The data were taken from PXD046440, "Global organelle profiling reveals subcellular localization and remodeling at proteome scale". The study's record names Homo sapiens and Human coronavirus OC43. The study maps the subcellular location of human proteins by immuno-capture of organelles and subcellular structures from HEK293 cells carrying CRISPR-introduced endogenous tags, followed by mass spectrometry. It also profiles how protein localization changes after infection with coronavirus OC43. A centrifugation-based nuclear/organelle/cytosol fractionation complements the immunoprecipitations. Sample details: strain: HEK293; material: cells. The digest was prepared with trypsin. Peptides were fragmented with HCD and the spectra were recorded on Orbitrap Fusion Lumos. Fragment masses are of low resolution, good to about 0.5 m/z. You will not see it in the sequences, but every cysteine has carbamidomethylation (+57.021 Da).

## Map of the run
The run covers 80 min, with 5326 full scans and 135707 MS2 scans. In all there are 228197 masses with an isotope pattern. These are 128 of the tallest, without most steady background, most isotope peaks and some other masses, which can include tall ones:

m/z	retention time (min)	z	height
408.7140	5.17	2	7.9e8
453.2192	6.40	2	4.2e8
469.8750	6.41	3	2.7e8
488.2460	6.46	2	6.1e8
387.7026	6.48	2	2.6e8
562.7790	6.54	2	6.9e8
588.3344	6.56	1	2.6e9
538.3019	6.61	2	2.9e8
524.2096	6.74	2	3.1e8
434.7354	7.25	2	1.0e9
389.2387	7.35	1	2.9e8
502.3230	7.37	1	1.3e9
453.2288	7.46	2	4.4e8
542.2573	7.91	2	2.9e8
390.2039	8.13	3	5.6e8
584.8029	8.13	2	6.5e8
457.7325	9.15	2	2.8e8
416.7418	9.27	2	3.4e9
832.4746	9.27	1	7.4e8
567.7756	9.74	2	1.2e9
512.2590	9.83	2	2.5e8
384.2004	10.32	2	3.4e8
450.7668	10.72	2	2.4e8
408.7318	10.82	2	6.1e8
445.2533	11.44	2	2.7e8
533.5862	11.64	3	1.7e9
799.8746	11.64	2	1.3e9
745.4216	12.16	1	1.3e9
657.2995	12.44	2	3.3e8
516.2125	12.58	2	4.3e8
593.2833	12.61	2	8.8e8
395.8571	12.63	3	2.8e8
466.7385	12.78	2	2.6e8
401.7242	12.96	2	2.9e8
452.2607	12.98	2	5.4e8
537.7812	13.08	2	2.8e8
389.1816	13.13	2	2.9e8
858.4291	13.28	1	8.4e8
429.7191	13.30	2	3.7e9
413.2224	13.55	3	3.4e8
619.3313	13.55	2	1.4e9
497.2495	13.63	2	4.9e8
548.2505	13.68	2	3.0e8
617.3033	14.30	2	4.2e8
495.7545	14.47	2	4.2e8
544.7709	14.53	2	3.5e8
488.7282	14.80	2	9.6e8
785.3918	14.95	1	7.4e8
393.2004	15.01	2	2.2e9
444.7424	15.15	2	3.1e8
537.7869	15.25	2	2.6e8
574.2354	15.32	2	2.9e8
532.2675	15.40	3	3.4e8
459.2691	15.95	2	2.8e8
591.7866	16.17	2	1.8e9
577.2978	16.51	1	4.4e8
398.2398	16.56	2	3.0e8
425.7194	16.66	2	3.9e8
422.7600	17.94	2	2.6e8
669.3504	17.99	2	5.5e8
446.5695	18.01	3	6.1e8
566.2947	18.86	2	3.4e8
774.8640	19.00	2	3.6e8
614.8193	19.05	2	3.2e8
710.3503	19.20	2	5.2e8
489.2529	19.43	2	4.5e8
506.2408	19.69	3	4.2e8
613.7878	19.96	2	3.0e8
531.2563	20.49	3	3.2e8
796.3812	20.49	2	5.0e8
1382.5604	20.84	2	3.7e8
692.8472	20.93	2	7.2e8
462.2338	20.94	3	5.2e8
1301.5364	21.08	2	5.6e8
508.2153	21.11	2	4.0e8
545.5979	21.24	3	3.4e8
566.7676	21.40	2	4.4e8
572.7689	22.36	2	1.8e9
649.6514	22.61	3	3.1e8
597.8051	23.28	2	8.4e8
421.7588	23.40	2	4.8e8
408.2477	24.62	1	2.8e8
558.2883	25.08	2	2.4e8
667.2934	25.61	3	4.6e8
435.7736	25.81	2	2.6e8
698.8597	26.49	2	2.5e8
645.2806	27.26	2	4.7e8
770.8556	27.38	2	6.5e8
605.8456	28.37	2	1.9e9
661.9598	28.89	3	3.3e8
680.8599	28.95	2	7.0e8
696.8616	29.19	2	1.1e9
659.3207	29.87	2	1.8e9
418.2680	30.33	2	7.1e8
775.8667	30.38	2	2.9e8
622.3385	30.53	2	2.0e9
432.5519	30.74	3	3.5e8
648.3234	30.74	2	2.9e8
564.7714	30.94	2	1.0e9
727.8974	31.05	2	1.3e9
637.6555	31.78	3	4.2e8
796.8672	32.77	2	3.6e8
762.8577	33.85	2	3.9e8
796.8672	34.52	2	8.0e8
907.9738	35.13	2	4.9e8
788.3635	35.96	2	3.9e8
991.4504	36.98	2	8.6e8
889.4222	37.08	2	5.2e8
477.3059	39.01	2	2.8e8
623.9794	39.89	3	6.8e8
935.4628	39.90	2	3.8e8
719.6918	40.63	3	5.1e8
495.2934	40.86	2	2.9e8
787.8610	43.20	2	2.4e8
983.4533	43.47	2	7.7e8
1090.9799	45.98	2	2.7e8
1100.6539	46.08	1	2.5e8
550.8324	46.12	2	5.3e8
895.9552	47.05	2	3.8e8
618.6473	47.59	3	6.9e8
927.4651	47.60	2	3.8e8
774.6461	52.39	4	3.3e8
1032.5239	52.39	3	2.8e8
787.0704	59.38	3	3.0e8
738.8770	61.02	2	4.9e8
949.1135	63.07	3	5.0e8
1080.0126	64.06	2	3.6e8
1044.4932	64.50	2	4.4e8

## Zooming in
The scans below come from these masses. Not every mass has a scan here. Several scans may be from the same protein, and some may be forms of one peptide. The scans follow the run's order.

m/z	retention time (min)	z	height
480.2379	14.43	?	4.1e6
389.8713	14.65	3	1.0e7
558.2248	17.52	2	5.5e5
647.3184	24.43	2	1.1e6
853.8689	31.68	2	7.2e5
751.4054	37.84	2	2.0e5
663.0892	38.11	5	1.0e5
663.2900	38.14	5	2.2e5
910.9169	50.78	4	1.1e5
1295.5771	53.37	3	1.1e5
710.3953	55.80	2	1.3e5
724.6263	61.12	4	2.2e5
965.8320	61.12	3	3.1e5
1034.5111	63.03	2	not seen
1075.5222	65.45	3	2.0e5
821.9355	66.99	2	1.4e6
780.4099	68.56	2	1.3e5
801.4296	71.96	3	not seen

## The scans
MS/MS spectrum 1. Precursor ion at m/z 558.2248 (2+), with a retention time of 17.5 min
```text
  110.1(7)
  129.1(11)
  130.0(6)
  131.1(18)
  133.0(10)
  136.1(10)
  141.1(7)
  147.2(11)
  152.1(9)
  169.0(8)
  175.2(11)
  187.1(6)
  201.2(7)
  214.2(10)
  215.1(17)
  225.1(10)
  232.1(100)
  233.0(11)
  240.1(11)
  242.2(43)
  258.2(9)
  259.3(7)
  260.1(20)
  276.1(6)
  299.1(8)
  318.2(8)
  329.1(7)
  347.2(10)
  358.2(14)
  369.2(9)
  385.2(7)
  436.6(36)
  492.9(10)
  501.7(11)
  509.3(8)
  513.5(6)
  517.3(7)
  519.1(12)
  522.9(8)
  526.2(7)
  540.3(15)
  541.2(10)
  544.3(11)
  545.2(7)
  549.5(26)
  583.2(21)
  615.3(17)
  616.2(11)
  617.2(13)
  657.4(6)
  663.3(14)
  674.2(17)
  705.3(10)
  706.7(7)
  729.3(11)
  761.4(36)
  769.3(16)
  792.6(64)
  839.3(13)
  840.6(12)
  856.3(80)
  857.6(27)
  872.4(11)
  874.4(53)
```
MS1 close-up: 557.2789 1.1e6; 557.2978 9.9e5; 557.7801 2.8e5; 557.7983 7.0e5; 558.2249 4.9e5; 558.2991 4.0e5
Candidate sequences:
1) CVSWM[Oxidation]CTR, firm
Fragment matches:
133.0 a1+
175.2 y1+
232.1 a2+
242.2 b2-H2O+
258.2 y2-H2O+
260.1 b2+
276.1 y2+
329.1 b3-H2O+
347.2 b3+
385.2 y5++
549.5 prec-H2O++
583.2 y4+
769.3 y5+
839.3 y6-NH3+
856.3 y6+

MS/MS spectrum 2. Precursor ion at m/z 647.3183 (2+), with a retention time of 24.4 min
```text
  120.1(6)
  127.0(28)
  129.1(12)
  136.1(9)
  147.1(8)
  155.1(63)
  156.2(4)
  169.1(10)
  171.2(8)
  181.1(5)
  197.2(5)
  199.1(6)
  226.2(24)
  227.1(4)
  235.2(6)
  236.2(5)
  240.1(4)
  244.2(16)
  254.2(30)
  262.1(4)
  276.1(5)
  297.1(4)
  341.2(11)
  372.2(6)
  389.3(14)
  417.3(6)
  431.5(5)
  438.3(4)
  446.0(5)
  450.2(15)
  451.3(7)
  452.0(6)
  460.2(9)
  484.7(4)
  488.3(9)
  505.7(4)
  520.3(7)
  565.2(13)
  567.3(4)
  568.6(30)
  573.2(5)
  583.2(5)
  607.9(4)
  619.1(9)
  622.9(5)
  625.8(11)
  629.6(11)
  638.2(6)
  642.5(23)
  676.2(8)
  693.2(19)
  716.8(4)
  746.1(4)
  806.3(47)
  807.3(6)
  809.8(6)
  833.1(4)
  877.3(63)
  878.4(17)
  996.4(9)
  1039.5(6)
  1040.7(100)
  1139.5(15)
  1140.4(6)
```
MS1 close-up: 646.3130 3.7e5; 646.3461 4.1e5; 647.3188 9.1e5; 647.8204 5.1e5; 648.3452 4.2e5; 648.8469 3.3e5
Candidate sequences:
1) GPVYALQDSTDK, firm
Fragment matches:
127.0 a2+
129.1 y1-H2O+
136.1 immonium Y
147.1 y1+
155.1 b2+
226.2 a3+
244.2 y2-H2O+
254.2 b3+
262.1 y2+
389.3 a4+
450.2 y4+
460.2 a5+
488.3 b5+
565.2 y5+
583.2 b6-H2O+
676.2 y6-NH3+
693.2 y6+
806.3 y7+
807.3 y7+ M+1
877.3 y8+
878.4 y8+ M+1
1139.5 y10+
1140.4 y10+ M+1

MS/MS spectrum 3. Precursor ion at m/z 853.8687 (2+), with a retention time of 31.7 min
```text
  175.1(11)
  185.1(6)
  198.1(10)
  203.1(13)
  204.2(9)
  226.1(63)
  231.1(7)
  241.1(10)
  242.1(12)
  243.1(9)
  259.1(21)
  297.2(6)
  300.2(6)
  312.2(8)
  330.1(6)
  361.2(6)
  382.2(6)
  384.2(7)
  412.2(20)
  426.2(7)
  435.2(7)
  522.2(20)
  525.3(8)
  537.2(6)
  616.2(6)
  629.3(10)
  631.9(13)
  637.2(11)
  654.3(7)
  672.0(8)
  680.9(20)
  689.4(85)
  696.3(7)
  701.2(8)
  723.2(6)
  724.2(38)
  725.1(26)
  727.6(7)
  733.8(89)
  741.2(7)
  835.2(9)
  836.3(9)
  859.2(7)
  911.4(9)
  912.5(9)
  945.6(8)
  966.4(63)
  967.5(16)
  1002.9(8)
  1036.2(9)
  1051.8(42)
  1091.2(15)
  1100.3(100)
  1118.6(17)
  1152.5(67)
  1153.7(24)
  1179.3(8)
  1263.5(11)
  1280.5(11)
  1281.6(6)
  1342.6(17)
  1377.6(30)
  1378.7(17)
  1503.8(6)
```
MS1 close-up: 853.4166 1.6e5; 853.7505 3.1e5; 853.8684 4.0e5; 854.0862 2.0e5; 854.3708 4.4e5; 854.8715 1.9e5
Candidate sequences:
1) EEAPQWLESDSCQK, firm
Fragment matches:
231.1 a2+
241.1 b2-H2O+
259.1 b2+
312.2 b3-H2O+
330.1 b3+
435.2 y3+
522.2 y4+
537.2 b5-H2O+
631.9 y10-H2O++
637.2 y5+
689.4 y11++
723.2 b6-H2O+
724.2 y6+
741.2 b6+
835.2 y7-H2O+
836.3 b7-H2O+ or y7-NH3+
966.4 y8+
967.5 y8+ M+1
1152.5 y9+
1153.7 y9+ M+1
1263.5 y10-NH3+
1280.5 y10+
1281.6 y10+ M+1
1377.6 y11+
1378.7 y11+ M+1

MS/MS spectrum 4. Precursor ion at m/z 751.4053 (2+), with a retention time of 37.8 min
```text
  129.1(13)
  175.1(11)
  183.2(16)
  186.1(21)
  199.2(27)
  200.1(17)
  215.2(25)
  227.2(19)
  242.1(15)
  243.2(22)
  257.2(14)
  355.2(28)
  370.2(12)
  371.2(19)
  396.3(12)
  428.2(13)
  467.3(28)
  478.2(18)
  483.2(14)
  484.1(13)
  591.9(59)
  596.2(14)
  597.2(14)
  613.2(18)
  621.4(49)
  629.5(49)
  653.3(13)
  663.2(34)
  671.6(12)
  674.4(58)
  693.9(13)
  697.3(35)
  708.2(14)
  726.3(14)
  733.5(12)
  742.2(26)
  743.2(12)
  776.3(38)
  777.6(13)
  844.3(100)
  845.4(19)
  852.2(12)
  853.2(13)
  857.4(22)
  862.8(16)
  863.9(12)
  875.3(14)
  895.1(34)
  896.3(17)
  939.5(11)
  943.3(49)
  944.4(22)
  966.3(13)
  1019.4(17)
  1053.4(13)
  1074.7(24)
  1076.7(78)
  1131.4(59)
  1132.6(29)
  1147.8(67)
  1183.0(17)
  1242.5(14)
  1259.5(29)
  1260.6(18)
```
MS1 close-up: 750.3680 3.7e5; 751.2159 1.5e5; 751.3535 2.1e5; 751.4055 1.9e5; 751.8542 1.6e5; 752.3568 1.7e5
Candidate sequences:
1) LLQAGGSVLGQAMEK, firm
Fragment matches:
129.1 y1-H2O+
199.2 a2+
227.2 b2+
355.2 b3+
478.2 y4+
483.2 b5+
629.5 y13-H2O++
663.2 y6+
726.3 b8+
776.3 y7+
857.4 y8-H2O+
875.3 y8+
1019.4 y10+
1076.7 y11+
1147.8 y12+

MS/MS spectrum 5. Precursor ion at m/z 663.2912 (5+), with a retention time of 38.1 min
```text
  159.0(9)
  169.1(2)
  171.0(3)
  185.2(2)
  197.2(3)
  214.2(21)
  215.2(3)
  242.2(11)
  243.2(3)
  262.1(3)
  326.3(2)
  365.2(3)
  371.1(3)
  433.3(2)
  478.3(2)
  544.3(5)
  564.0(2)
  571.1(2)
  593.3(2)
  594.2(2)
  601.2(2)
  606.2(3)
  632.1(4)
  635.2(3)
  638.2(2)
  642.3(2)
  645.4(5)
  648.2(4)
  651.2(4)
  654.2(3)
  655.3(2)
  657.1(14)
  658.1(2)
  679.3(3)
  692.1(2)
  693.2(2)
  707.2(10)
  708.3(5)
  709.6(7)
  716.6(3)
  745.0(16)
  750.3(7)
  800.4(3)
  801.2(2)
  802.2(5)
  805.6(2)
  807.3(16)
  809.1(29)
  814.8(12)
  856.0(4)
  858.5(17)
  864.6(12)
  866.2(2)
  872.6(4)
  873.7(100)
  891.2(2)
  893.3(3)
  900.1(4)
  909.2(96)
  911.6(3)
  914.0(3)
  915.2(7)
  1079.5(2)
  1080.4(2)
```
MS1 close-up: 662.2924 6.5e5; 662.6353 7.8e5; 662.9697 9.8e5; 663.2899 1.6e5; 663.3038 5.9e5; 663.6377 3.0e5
Candidate sequences: not identified

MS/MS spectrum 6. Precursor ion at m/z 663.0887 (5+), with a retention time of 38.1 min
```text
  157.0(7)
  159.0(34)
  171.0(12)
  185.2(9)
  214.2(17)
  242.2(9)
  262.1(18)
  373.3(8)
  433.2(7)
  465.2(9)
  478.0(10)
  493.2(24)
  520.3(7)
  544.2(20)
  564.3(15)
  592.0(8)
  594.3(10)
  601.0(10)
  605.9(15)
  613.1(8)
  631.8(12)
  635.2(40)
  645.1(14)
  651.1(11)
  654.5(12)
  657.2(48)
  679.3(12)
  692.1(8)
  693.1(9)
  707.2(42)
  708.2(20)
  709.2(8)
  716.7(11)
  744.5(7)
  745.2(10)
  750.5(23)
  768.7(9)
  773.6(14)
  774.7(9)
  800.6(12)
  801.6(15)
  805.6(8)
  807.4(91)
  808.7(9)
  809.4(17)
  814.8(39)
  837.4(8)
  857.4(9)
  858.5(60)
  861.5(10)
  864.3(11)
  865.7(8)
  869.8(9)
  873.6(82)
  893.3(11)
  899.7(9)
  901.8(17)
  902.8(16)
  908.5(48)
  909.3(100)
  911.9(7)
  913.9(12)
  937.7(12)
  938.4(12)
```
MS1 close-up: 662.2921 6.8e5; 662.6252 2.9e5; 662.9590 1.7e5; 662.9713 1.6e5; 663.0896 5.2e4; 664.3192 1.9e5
Candidate sequences:
1) RDSGQYWPSIYHTMASPCSAMAYHHDSR, good
Fragment matches:
157.0 y1-H2O+
159.0 immonium W
262.1 y2+
544.2 b5+
651.1 y5+
707.2 b6+
708.2 b6+ M+1
807.4 y21+++
893.3 b7+

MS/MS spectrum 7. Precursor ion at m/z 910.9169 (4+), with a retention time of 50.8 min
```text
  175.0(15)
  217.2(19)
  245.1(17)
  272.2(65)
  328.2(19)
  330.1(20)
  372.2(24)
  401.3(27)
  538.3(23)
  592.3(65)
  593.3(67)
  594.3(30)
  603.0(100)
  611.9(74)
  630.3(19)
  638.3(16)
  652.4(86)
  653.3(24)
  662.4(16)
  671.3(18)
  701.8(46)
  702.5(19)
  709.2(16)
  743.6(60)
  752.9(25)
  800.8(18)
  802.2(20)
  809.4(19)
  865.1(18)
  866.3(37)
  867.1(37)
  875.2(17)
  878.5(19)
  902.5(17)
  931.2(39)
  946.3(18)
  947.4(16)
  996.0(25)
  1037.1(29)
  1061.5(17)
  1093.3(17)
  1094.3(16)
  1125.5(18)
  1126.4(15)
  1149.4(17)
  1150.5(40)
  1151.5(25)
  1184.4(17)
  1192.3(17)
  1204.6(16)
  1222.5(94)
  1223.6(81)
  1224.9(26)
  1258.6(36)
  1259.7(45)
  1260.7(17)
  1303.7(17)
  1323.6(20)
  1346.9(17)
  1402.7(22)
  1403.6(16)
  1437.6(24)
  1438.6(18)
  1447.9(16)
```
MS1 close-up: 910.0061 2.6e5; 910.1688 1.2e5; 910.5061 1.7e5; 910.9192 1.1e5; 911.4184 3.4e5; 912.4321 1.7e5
Candidate sequences:
1) TQAHQGHWEEVVTLDEETLNTPCYCQLEPR, firm
Fragment matches:
175.0 y1+
272.2 y2+
401.3 y3+
538.3 b9++ or a5+
603.0 b10++
611.9 y9++
652.4 b11++
662.4 y10++
701.8 b12++
802.2 y6+
866.3 b15++
931.2 b16++
1125.5 y8+
1126.4 y8+ M+1
1150.5 b20-H2O++ or b29-H2O+++
1204.6 b10+
1222.5 y9+
1223.6 y9+ M+1
1258.6 b22++
1303.7 b11+
1323.6 y10+
1402.7 b12+
1403.6 b12+ M+1
1437.6 y11+
1438.6 y11+ M+1

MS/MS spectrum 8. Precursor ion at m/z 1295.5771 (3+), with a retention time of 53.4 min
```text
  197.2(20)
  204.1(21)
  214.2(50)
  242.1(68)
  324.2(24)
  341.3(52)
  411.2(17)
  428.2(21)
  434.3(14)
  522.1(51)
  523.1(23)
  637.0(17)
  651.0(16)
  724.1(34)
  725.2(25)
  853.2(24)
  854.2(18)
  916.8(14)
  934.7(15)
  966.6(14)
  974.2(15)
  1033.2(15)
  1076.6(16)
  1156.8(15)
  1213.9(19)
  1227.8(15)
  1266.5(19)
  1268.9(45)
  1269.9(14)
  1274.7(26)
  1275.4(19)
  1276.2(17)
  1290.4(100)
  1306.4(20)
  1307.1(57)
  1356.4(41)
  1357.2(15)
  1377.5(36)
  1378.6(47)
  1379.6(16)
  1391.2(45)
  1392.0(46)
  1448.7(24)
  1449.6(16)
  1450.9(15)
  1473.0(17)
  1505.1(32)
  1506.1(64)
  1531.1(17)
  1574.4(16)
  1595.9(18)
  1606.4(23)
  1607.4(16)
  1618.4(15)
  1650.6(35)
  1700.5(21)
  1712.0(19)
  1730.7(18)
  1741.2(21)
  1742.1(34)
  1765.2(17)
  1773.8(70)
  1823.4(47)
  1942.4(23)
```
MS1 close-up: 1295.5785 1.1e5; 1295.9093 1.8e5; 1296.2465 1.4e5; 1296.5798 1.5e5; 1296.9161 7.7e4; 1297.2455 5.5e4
Against scan 3, this peptide measures about 2177.99 Da heavier. Recurring here: scan 3's y4+, y5+, y6+ and y11+.
Candidate sequences:
1) QLVSCSSDGGIAVWNM[Oxidation]DVSREEAPQWLESDSCQK, good
Fragment matches:
214.2 a2+
242.1 b2+
324.2 b3-NH3+
341.3 b3+
411.2 b4-NH3+
428.2 b4+
522.1 y4+
523.1 y4+ M+1
637.0 y5+
724.1 y6+
853.2 y7+
974.2 b10-NH3+
1274.7 b13+
1306.4 y21++
1377.5 y11+
1391.2 y23++
1448.7 y12+
1449.6 y12+ M+1
1505.1 y26++
1574.4 b15+

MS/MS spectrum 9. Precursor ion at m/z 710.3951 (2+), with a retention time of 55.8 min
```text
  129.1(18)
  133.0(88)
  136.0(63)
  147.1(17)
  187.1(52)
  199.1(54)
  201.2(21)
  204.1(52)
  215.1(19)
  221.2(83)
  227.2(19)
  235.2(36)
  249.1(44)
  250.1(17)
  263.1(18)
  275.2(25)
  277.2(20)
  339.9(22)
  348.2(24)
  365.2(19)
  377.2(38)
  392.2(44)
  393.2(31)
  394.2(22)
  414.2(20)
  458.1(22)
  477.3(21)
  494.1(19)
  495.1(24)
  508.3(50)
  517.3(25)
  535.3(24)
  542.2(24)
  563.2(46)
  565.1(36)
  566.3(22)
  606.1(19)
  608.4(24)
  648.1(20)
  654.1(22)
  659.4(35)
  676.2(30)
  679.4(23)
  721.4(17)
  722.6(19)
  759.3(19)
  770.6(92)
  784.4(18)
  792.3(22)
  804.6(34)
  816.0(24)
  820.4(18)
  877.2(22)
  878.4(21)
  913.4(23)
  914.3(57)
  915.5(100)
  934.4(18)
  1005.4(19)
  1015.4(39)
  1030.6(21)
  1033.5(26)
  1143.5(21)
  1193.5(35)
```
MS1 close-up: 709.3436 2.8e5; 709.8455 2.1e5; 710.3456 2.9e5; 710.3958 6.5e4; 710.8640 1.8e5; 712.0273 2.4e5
Candidate sequences:
1) LLGSDAAALLFNSK, good
Fragment matches:
129.1 y1-H2O+
147.1 y1+
199.1 a2+
227.2 b2+
348.2 y3+
477.3 y4-H2O+
495.1 y4+
608.4 y5+
654.1 y13++
721.4 y6+
792.3 y7+
934.4 y9+
1193.5 y12+

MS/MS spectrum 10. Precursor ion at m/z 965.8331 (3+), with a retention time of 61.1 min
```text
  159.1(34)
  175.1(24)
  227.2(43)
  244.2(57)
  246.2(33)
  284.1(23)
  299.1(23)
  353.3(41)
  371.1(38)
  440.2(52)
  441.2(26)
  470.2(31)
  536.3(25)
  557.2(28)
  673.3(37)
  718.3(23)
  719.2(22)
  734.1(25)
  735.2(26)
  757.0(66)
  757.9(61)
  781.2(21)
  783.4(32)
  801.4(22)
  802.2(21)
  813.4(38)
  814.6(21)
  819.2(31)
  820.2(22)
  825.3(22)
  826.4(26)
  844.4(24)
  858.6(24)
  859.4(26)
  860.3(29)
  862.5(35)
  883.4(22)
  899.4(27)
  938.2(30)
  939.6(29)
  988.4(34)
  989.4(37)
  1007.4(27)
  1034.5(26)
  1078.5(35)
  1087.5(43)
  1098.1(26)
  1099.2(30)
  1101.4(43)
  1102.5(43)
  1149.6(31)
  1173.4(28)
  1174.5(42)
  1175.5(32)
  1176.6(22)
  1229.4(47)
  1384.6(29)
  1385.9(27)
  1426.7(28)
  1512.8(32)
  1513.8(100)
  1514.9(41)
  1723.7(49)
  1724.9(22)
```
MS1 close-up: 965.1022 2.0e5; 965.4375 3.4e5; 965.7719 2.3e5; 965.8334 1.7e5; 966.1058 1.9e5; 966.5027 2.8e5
Candidate sequences:
1) KDPVPYICAEPLPSNILEWHYVVR, firm
Fragment matches:
159.1 immonium W
175.1 y1+
244.2 b2+
440.2 b4+
536.3 y4+
673.3 y5+
757.0 y12++
813.4 b7+ or y13++
859.4 y6+
862.5 y14++
988.4 y7+
1101.4 y8+
1173.4 b10+
1384.6 y23++
1512.8 y12+

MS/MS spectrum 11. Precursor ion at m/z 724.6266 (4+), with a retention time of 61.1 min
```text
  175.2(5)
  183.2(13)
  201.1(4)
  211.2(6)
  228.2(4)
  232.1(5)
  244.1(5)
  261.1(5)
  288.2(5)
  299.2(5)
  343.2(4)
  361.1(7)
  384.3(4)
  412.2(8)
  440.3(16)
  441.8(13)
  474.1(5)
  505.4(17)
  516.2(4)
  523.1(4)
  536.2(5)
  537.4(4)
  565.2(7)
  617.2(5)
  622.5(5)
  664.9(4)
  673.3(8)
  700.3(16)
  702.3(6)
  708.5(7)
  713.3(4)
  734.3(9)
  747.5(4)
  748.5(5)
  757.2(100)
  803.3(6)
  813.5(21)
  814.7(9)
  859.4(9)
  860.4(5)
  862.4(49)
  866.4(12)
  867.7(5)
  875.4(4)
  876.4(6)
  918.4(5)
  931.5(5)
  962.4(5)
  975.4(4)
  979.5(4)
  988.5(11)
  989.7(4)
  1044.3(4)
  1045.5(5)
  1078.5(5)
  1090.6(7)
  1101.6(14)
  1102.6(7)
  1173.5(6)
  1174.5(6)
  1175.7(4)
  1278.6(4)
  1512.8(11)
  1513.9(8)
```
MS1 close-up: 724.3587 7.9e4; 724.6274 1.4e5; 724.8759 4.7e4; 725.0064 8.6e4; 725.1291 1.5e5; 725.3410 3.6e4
Same neutral mass as scan 10, at another charge and at about the same time. The peaks in common include that scan's y4+, y5+, y6+, y7+, y8+, y12+, y12++ and y14++.
Candidate sequences:
1) KDPVPYICAEPLPSNILEWHYVVR, firm
Fragment matches:
175.2 y1+
244.1 b2+
440.3 b4+
505.4 y12+++
536.2 y4+
664.9 y10++
673.3 y5+
700.3 b6+
708.5 y11++
757.2 y12++
813.5 b7+ or y13++
859.4 y6+
860.4 y6+ M+1
862.4 y14++
988.5 y7+
1044.3 b9+
1101.6 y8+
1102.6 y8+ M+1
1173.5 b10+
1512.8 y12+
1513.9 y12+ M+1

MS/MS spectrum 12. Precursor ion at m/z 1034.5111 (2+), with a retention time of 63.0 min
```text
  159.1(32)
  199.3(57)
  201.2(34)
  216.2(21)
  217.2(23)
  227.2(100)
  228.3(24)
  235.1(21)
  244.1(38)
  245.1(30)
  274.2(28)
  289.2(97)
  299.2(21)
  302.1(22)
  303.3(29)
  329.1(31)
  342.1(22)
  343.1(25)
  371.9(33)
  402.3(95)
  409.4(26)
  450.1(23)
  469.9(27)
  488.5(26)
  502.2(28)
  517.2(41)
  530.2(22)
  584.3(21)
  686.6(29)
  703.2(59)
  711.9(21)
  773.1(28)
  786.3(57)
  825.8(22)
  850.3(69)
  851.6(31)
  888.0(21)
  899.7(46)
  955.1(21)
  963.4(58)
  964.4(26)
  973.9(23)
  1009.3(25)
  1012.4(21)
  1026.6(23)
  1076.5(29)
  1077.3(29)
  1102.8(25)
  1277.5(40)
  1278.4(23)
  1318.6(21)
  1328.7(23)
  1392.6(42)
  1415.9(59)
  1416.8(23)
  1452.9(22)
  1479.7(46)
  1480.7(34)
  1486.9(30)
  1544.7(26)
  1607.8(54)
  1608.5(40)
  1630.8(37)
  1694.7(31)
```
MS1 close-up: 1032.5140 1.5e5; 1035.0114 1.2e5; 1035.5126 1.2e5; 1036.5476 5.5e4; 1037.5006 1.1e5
Candidate sequences:
1) LLFSGASDNSIIM[Oxidation]WDIGGR, firm
Fragment matches:
159.1 immonium W
199.3 a2+
227.2 b2+
289.2 y3+
402.3 y4+
517.2 y5+
703.2 y6+
850.3 y7+
963.4 y8+
964.4 y8+ M+1
1076.5 y9+
1277.5 y11+
1278.4 y11+ M+1
1392.6 y12+
1479.7 y13+
1480.7 y13+ M+1
1607.8 y15+
1694.7 y16+

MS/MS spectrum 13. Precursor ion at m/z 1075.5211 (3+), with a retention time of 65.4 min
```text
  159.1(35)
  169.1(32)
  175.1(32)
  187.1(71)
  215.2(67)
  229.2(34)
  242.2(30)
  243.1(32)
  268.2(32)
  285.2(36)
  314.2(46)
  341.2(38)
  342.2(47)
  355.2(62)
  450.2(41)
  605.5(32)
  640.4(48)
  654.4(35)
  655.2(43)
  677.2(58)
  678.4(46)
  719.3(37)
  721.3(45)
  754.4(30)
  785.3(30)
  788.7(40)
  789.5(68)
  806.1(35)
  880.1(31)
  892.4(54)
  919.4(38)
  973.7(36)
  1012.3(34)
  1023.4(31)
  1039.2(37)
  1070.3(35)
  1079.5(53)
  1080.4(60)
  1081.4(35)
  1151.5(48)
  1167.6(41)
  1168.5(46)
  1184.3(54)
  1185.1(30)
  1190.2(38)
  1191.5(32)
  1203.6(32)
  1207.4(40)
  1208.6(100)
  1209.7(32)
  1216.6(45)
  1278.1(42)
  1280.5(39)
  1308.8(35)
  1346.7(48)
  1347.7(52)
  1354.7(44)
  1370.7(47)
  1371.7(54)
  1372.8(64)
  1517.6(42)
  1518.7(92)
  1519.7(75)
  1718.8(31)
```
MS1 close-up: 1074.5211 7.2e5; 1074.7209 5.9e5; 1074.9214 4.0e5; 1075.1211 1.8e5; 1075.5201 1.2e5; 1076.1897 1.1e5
Candidate sequences:
1) QRPALGGAGTLEGVEASLFYQCLENLCDR, firm
Fragment matches:
175.1 y1+
285.2 b2+
450.2 y3+
654.4 b14++
677.2 y5+
719.3 b15++
754.4 b16++
919.4 y7+
1079.5 y8+
1151.5 b12+
1207.4 y9+
1208.6 b13+
1209.7 b13+ M+1
1370.7 y10+
1517.6 y11+

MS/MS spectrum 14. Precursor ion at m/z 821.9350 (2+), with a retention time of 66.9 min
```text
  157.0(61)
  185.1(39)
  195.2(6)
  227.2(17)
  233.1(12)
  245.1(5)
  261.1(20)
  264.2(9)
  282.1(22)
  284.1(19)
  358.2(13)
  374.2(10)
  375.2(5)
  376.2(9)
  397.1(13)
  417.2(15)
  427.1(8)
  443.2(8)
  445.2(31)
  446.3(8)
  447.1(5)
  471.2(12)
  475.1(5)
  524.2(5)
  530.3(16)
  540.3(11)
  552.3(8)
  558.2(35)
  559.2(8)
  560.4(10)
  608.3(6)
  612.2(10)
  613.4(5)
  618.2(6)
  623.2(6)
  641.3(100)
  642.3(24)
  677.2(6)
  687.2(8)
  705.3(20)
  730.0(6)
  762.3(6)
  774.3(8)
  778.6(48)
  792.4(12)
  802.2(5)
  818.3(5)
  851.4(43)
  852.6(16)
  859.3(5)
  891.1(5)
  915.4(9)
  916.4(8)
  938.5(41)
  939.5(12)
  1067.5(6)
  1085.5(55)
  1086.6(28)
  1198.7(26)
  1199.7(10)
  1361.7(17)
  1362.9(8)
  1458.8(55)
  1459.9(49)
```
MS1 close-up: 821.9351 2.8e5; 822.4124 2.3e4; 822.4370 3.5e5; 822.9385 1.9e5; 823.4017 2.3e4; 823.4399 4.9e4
Candidate sequences:
1) SPPYIFSPIPFLGHA, firm
Fragment matches:
157.0 a2+
185.1 b2+
227.2 y2+
264.2 b3-H2O+
282.1 b3+
284.1 y3+
397.1 y4+
417.2 a4+
427.1 b4-H2O+
445.2 b4+
446.3 b4+ M+1
530.3 a5+
540.3 b5-H2O+
558.2 b5+
559.2 b5+ M+1
623.2 y6-H2O+
641.3 y6+
642.3 y6+ M+1
677.2 a6+
687.2 b6-H2O+
705.3 b6+
730.0 y13++
774.3 b7-H2O+
778.6 y14++
792.4 b7+
851.4 y8+
938.5 y9+
939.5 y9+ M+1
1067.5 y10-H2O+
1085.5 y10+
1086.6 y10+ M+1
1198.7 y11+
1199.7 y11+ M+1
1361.7 y12+
1362.9 y12+ M+1
1458.8 y13+
1459.9 y13+ M+1

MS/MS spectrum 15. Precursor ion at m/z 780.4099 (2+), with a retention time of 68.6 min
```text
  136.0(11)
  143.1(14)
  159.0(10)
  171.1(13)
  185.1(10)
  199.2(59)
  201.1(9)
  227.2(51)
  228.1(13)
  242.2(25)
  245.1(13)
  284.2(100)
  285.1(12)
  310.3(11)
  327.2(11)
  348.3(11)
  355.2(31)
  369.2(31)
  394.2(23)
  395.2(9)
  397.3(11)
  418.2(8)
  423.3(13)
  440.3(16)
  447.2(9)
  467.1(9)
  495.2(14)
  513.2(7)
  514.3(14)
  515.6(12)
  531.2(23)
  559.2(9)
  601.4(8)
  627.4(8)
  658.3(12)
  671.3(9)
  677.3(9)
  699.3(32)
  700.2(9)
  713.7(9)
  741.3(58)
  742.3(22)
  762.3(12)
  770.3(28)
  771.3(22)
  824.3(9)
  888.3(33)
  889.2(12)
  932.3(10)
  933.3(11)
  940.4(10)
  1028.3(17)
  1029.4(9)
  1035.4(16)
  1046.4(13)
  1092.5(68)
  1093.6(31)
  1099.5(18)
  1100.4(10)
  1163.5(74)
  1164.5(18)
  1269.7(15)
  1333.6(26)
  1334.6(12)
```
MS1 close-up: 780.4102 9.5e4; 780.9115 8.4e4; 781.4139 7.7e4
Candidate sequences:
1) LLGLAGFFPLHPM[Oxidation]M, good
Fragment matches:
199.2 a2+
227.2 b2+
284.2 b3+
369.2 a4+
394.2 y3+
397.3 b4+
440.3 a5+
513.2 y4-H2O+
531.2 y4+
741.3 y6+
742.3 y6+ M+1
888.3 y7+
889.2 y7+ M+1
1035.4 y8+
1092.5 y9+
1093.6 y9+ M+1
1163.5 y10+
1164.5 y10+ M+1
1333.6 y12+
1334.6 y12+ M+1

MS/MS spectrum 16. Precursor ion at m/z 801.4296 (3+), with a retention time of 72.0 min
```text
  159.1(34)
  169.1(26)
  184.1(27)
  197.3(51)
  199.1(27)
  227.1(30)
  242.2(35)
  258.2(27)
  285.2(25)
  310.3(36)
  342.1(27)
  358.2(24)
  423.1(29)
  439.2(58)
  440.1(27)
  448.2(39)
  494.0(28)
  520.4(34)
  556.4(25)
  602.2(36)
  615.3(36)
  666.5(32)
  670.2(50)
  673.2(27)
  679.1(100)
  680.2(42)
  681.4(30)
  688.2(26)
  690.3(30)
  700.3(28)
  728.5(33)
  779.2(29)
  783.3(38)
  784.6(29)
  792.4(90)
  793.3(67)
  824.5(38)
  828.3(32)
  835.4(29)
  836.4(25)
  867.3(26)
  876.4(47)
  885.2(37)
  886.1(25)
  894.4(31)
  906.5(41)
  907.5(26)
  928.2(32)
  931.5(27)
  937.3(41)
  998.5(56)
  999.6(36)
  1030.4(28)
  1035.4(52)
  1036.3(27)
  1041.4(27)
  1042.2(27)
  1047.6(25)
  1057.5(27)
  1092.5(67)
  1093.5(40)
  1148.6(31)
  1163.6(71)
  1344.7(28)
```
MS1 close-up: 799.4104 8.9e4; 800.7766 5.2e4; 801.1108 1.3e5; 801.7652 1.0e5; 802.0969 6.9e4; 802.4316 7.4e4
Candidate sequences:
1) AAAAGM[Oxidation]LLLGLLQAGGSVLGQAM[Oxidation]EK, firm
Fragment matches:
258.2 y2-H2O+
285.2 b4+
342.1 b5+
358.2 b8++
423.1 y3+
494.0 y4+
556.4 b12++
602.2 b7+
679.1 y6+
680.2 y6+ M+1
792.4 y7+
828.3 b9+
835.4 y17-H2O++
867.3 b10-H2O+
998.5 b11+
999.6 b11+ M+1
1035.4 y10+
1036.3 y10+ M+1
1092.5 y11+
1093.5 y11+ M+1
1163.6 y12+

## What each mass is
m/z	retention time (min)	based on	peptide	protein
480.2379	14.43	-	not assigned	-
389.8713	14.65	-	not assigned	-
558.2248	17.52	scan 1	CVSWM[Oxidation]CTR	WDFY1
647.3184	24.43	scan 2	GPVYALQDSTDK	UNC5B
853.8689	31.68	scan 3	EEAPQWLESDSCQK	WDFY1
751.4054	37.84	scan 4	LLQAGGSVLGQAMEK	CYP51A1
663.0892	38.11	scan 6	RDSGQYWPSIYHTMASPCSAMAYHHDSR	WDFY1
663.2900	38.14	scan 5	not assigned	-
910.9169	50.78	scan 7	TQAHQGHWEEVVTLDEETLNTPCYCQLEPR	UNC5B
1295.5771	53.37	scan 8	QLVSCSSDGGIAVWNM[Oxidation]DVSREEAPQWLESDSCQK	WDFY1
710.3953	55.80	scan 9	LLGSDAAALLFNSK	CYP51A1
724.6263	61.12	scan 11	KDPVPYICAEPLPSNILEWHYVVR	UBE2J2
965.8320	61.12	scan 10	KDPVPYICAEPLPSNILEWHYVVR	UBE2J2
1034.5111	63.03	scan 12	LLFSGASDNSIIM[Oxidation]WDIGGR	WDFY1
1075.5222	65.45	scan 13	QRPALGGAGTLEGVEASLFYQCLENLCDR	CSTPP1
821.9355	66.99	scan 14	SPPYIFSPIPFLGHA	CYP51A1
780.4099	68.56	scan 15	LLGLAGFFPLHPM[Oxidation]M	MRPS16
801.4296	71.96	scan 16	AAAAGM[Oxidation]LLLGLLQAGGSVLGQAM[Oxidation]EK	CYP51A1

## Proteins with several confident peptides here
- Scans 1, 3, 6, 8 and 12: 5 peptides of WD repeat and FYVE domain-containing protein 1 (WDFY1, Q8IWB7). These scans cover residues 54-81, 137-144, 213-231 and 256-289 of its 410 residues.
- Scans 2 and 7: 2 peptides of Netrin receptor UNC5B (UNC5B, Q8IZJ1). These scans cover residues 454-465 and 639-668 of its 945 residues.
- Scans 4, 9, 14 and 16: 4 peptides of Lanosterol 14-alpha demethylase (CYP51A1, Q16850). These scans cover residues 2-26, 66-80 and 114-127 of its 509 residues.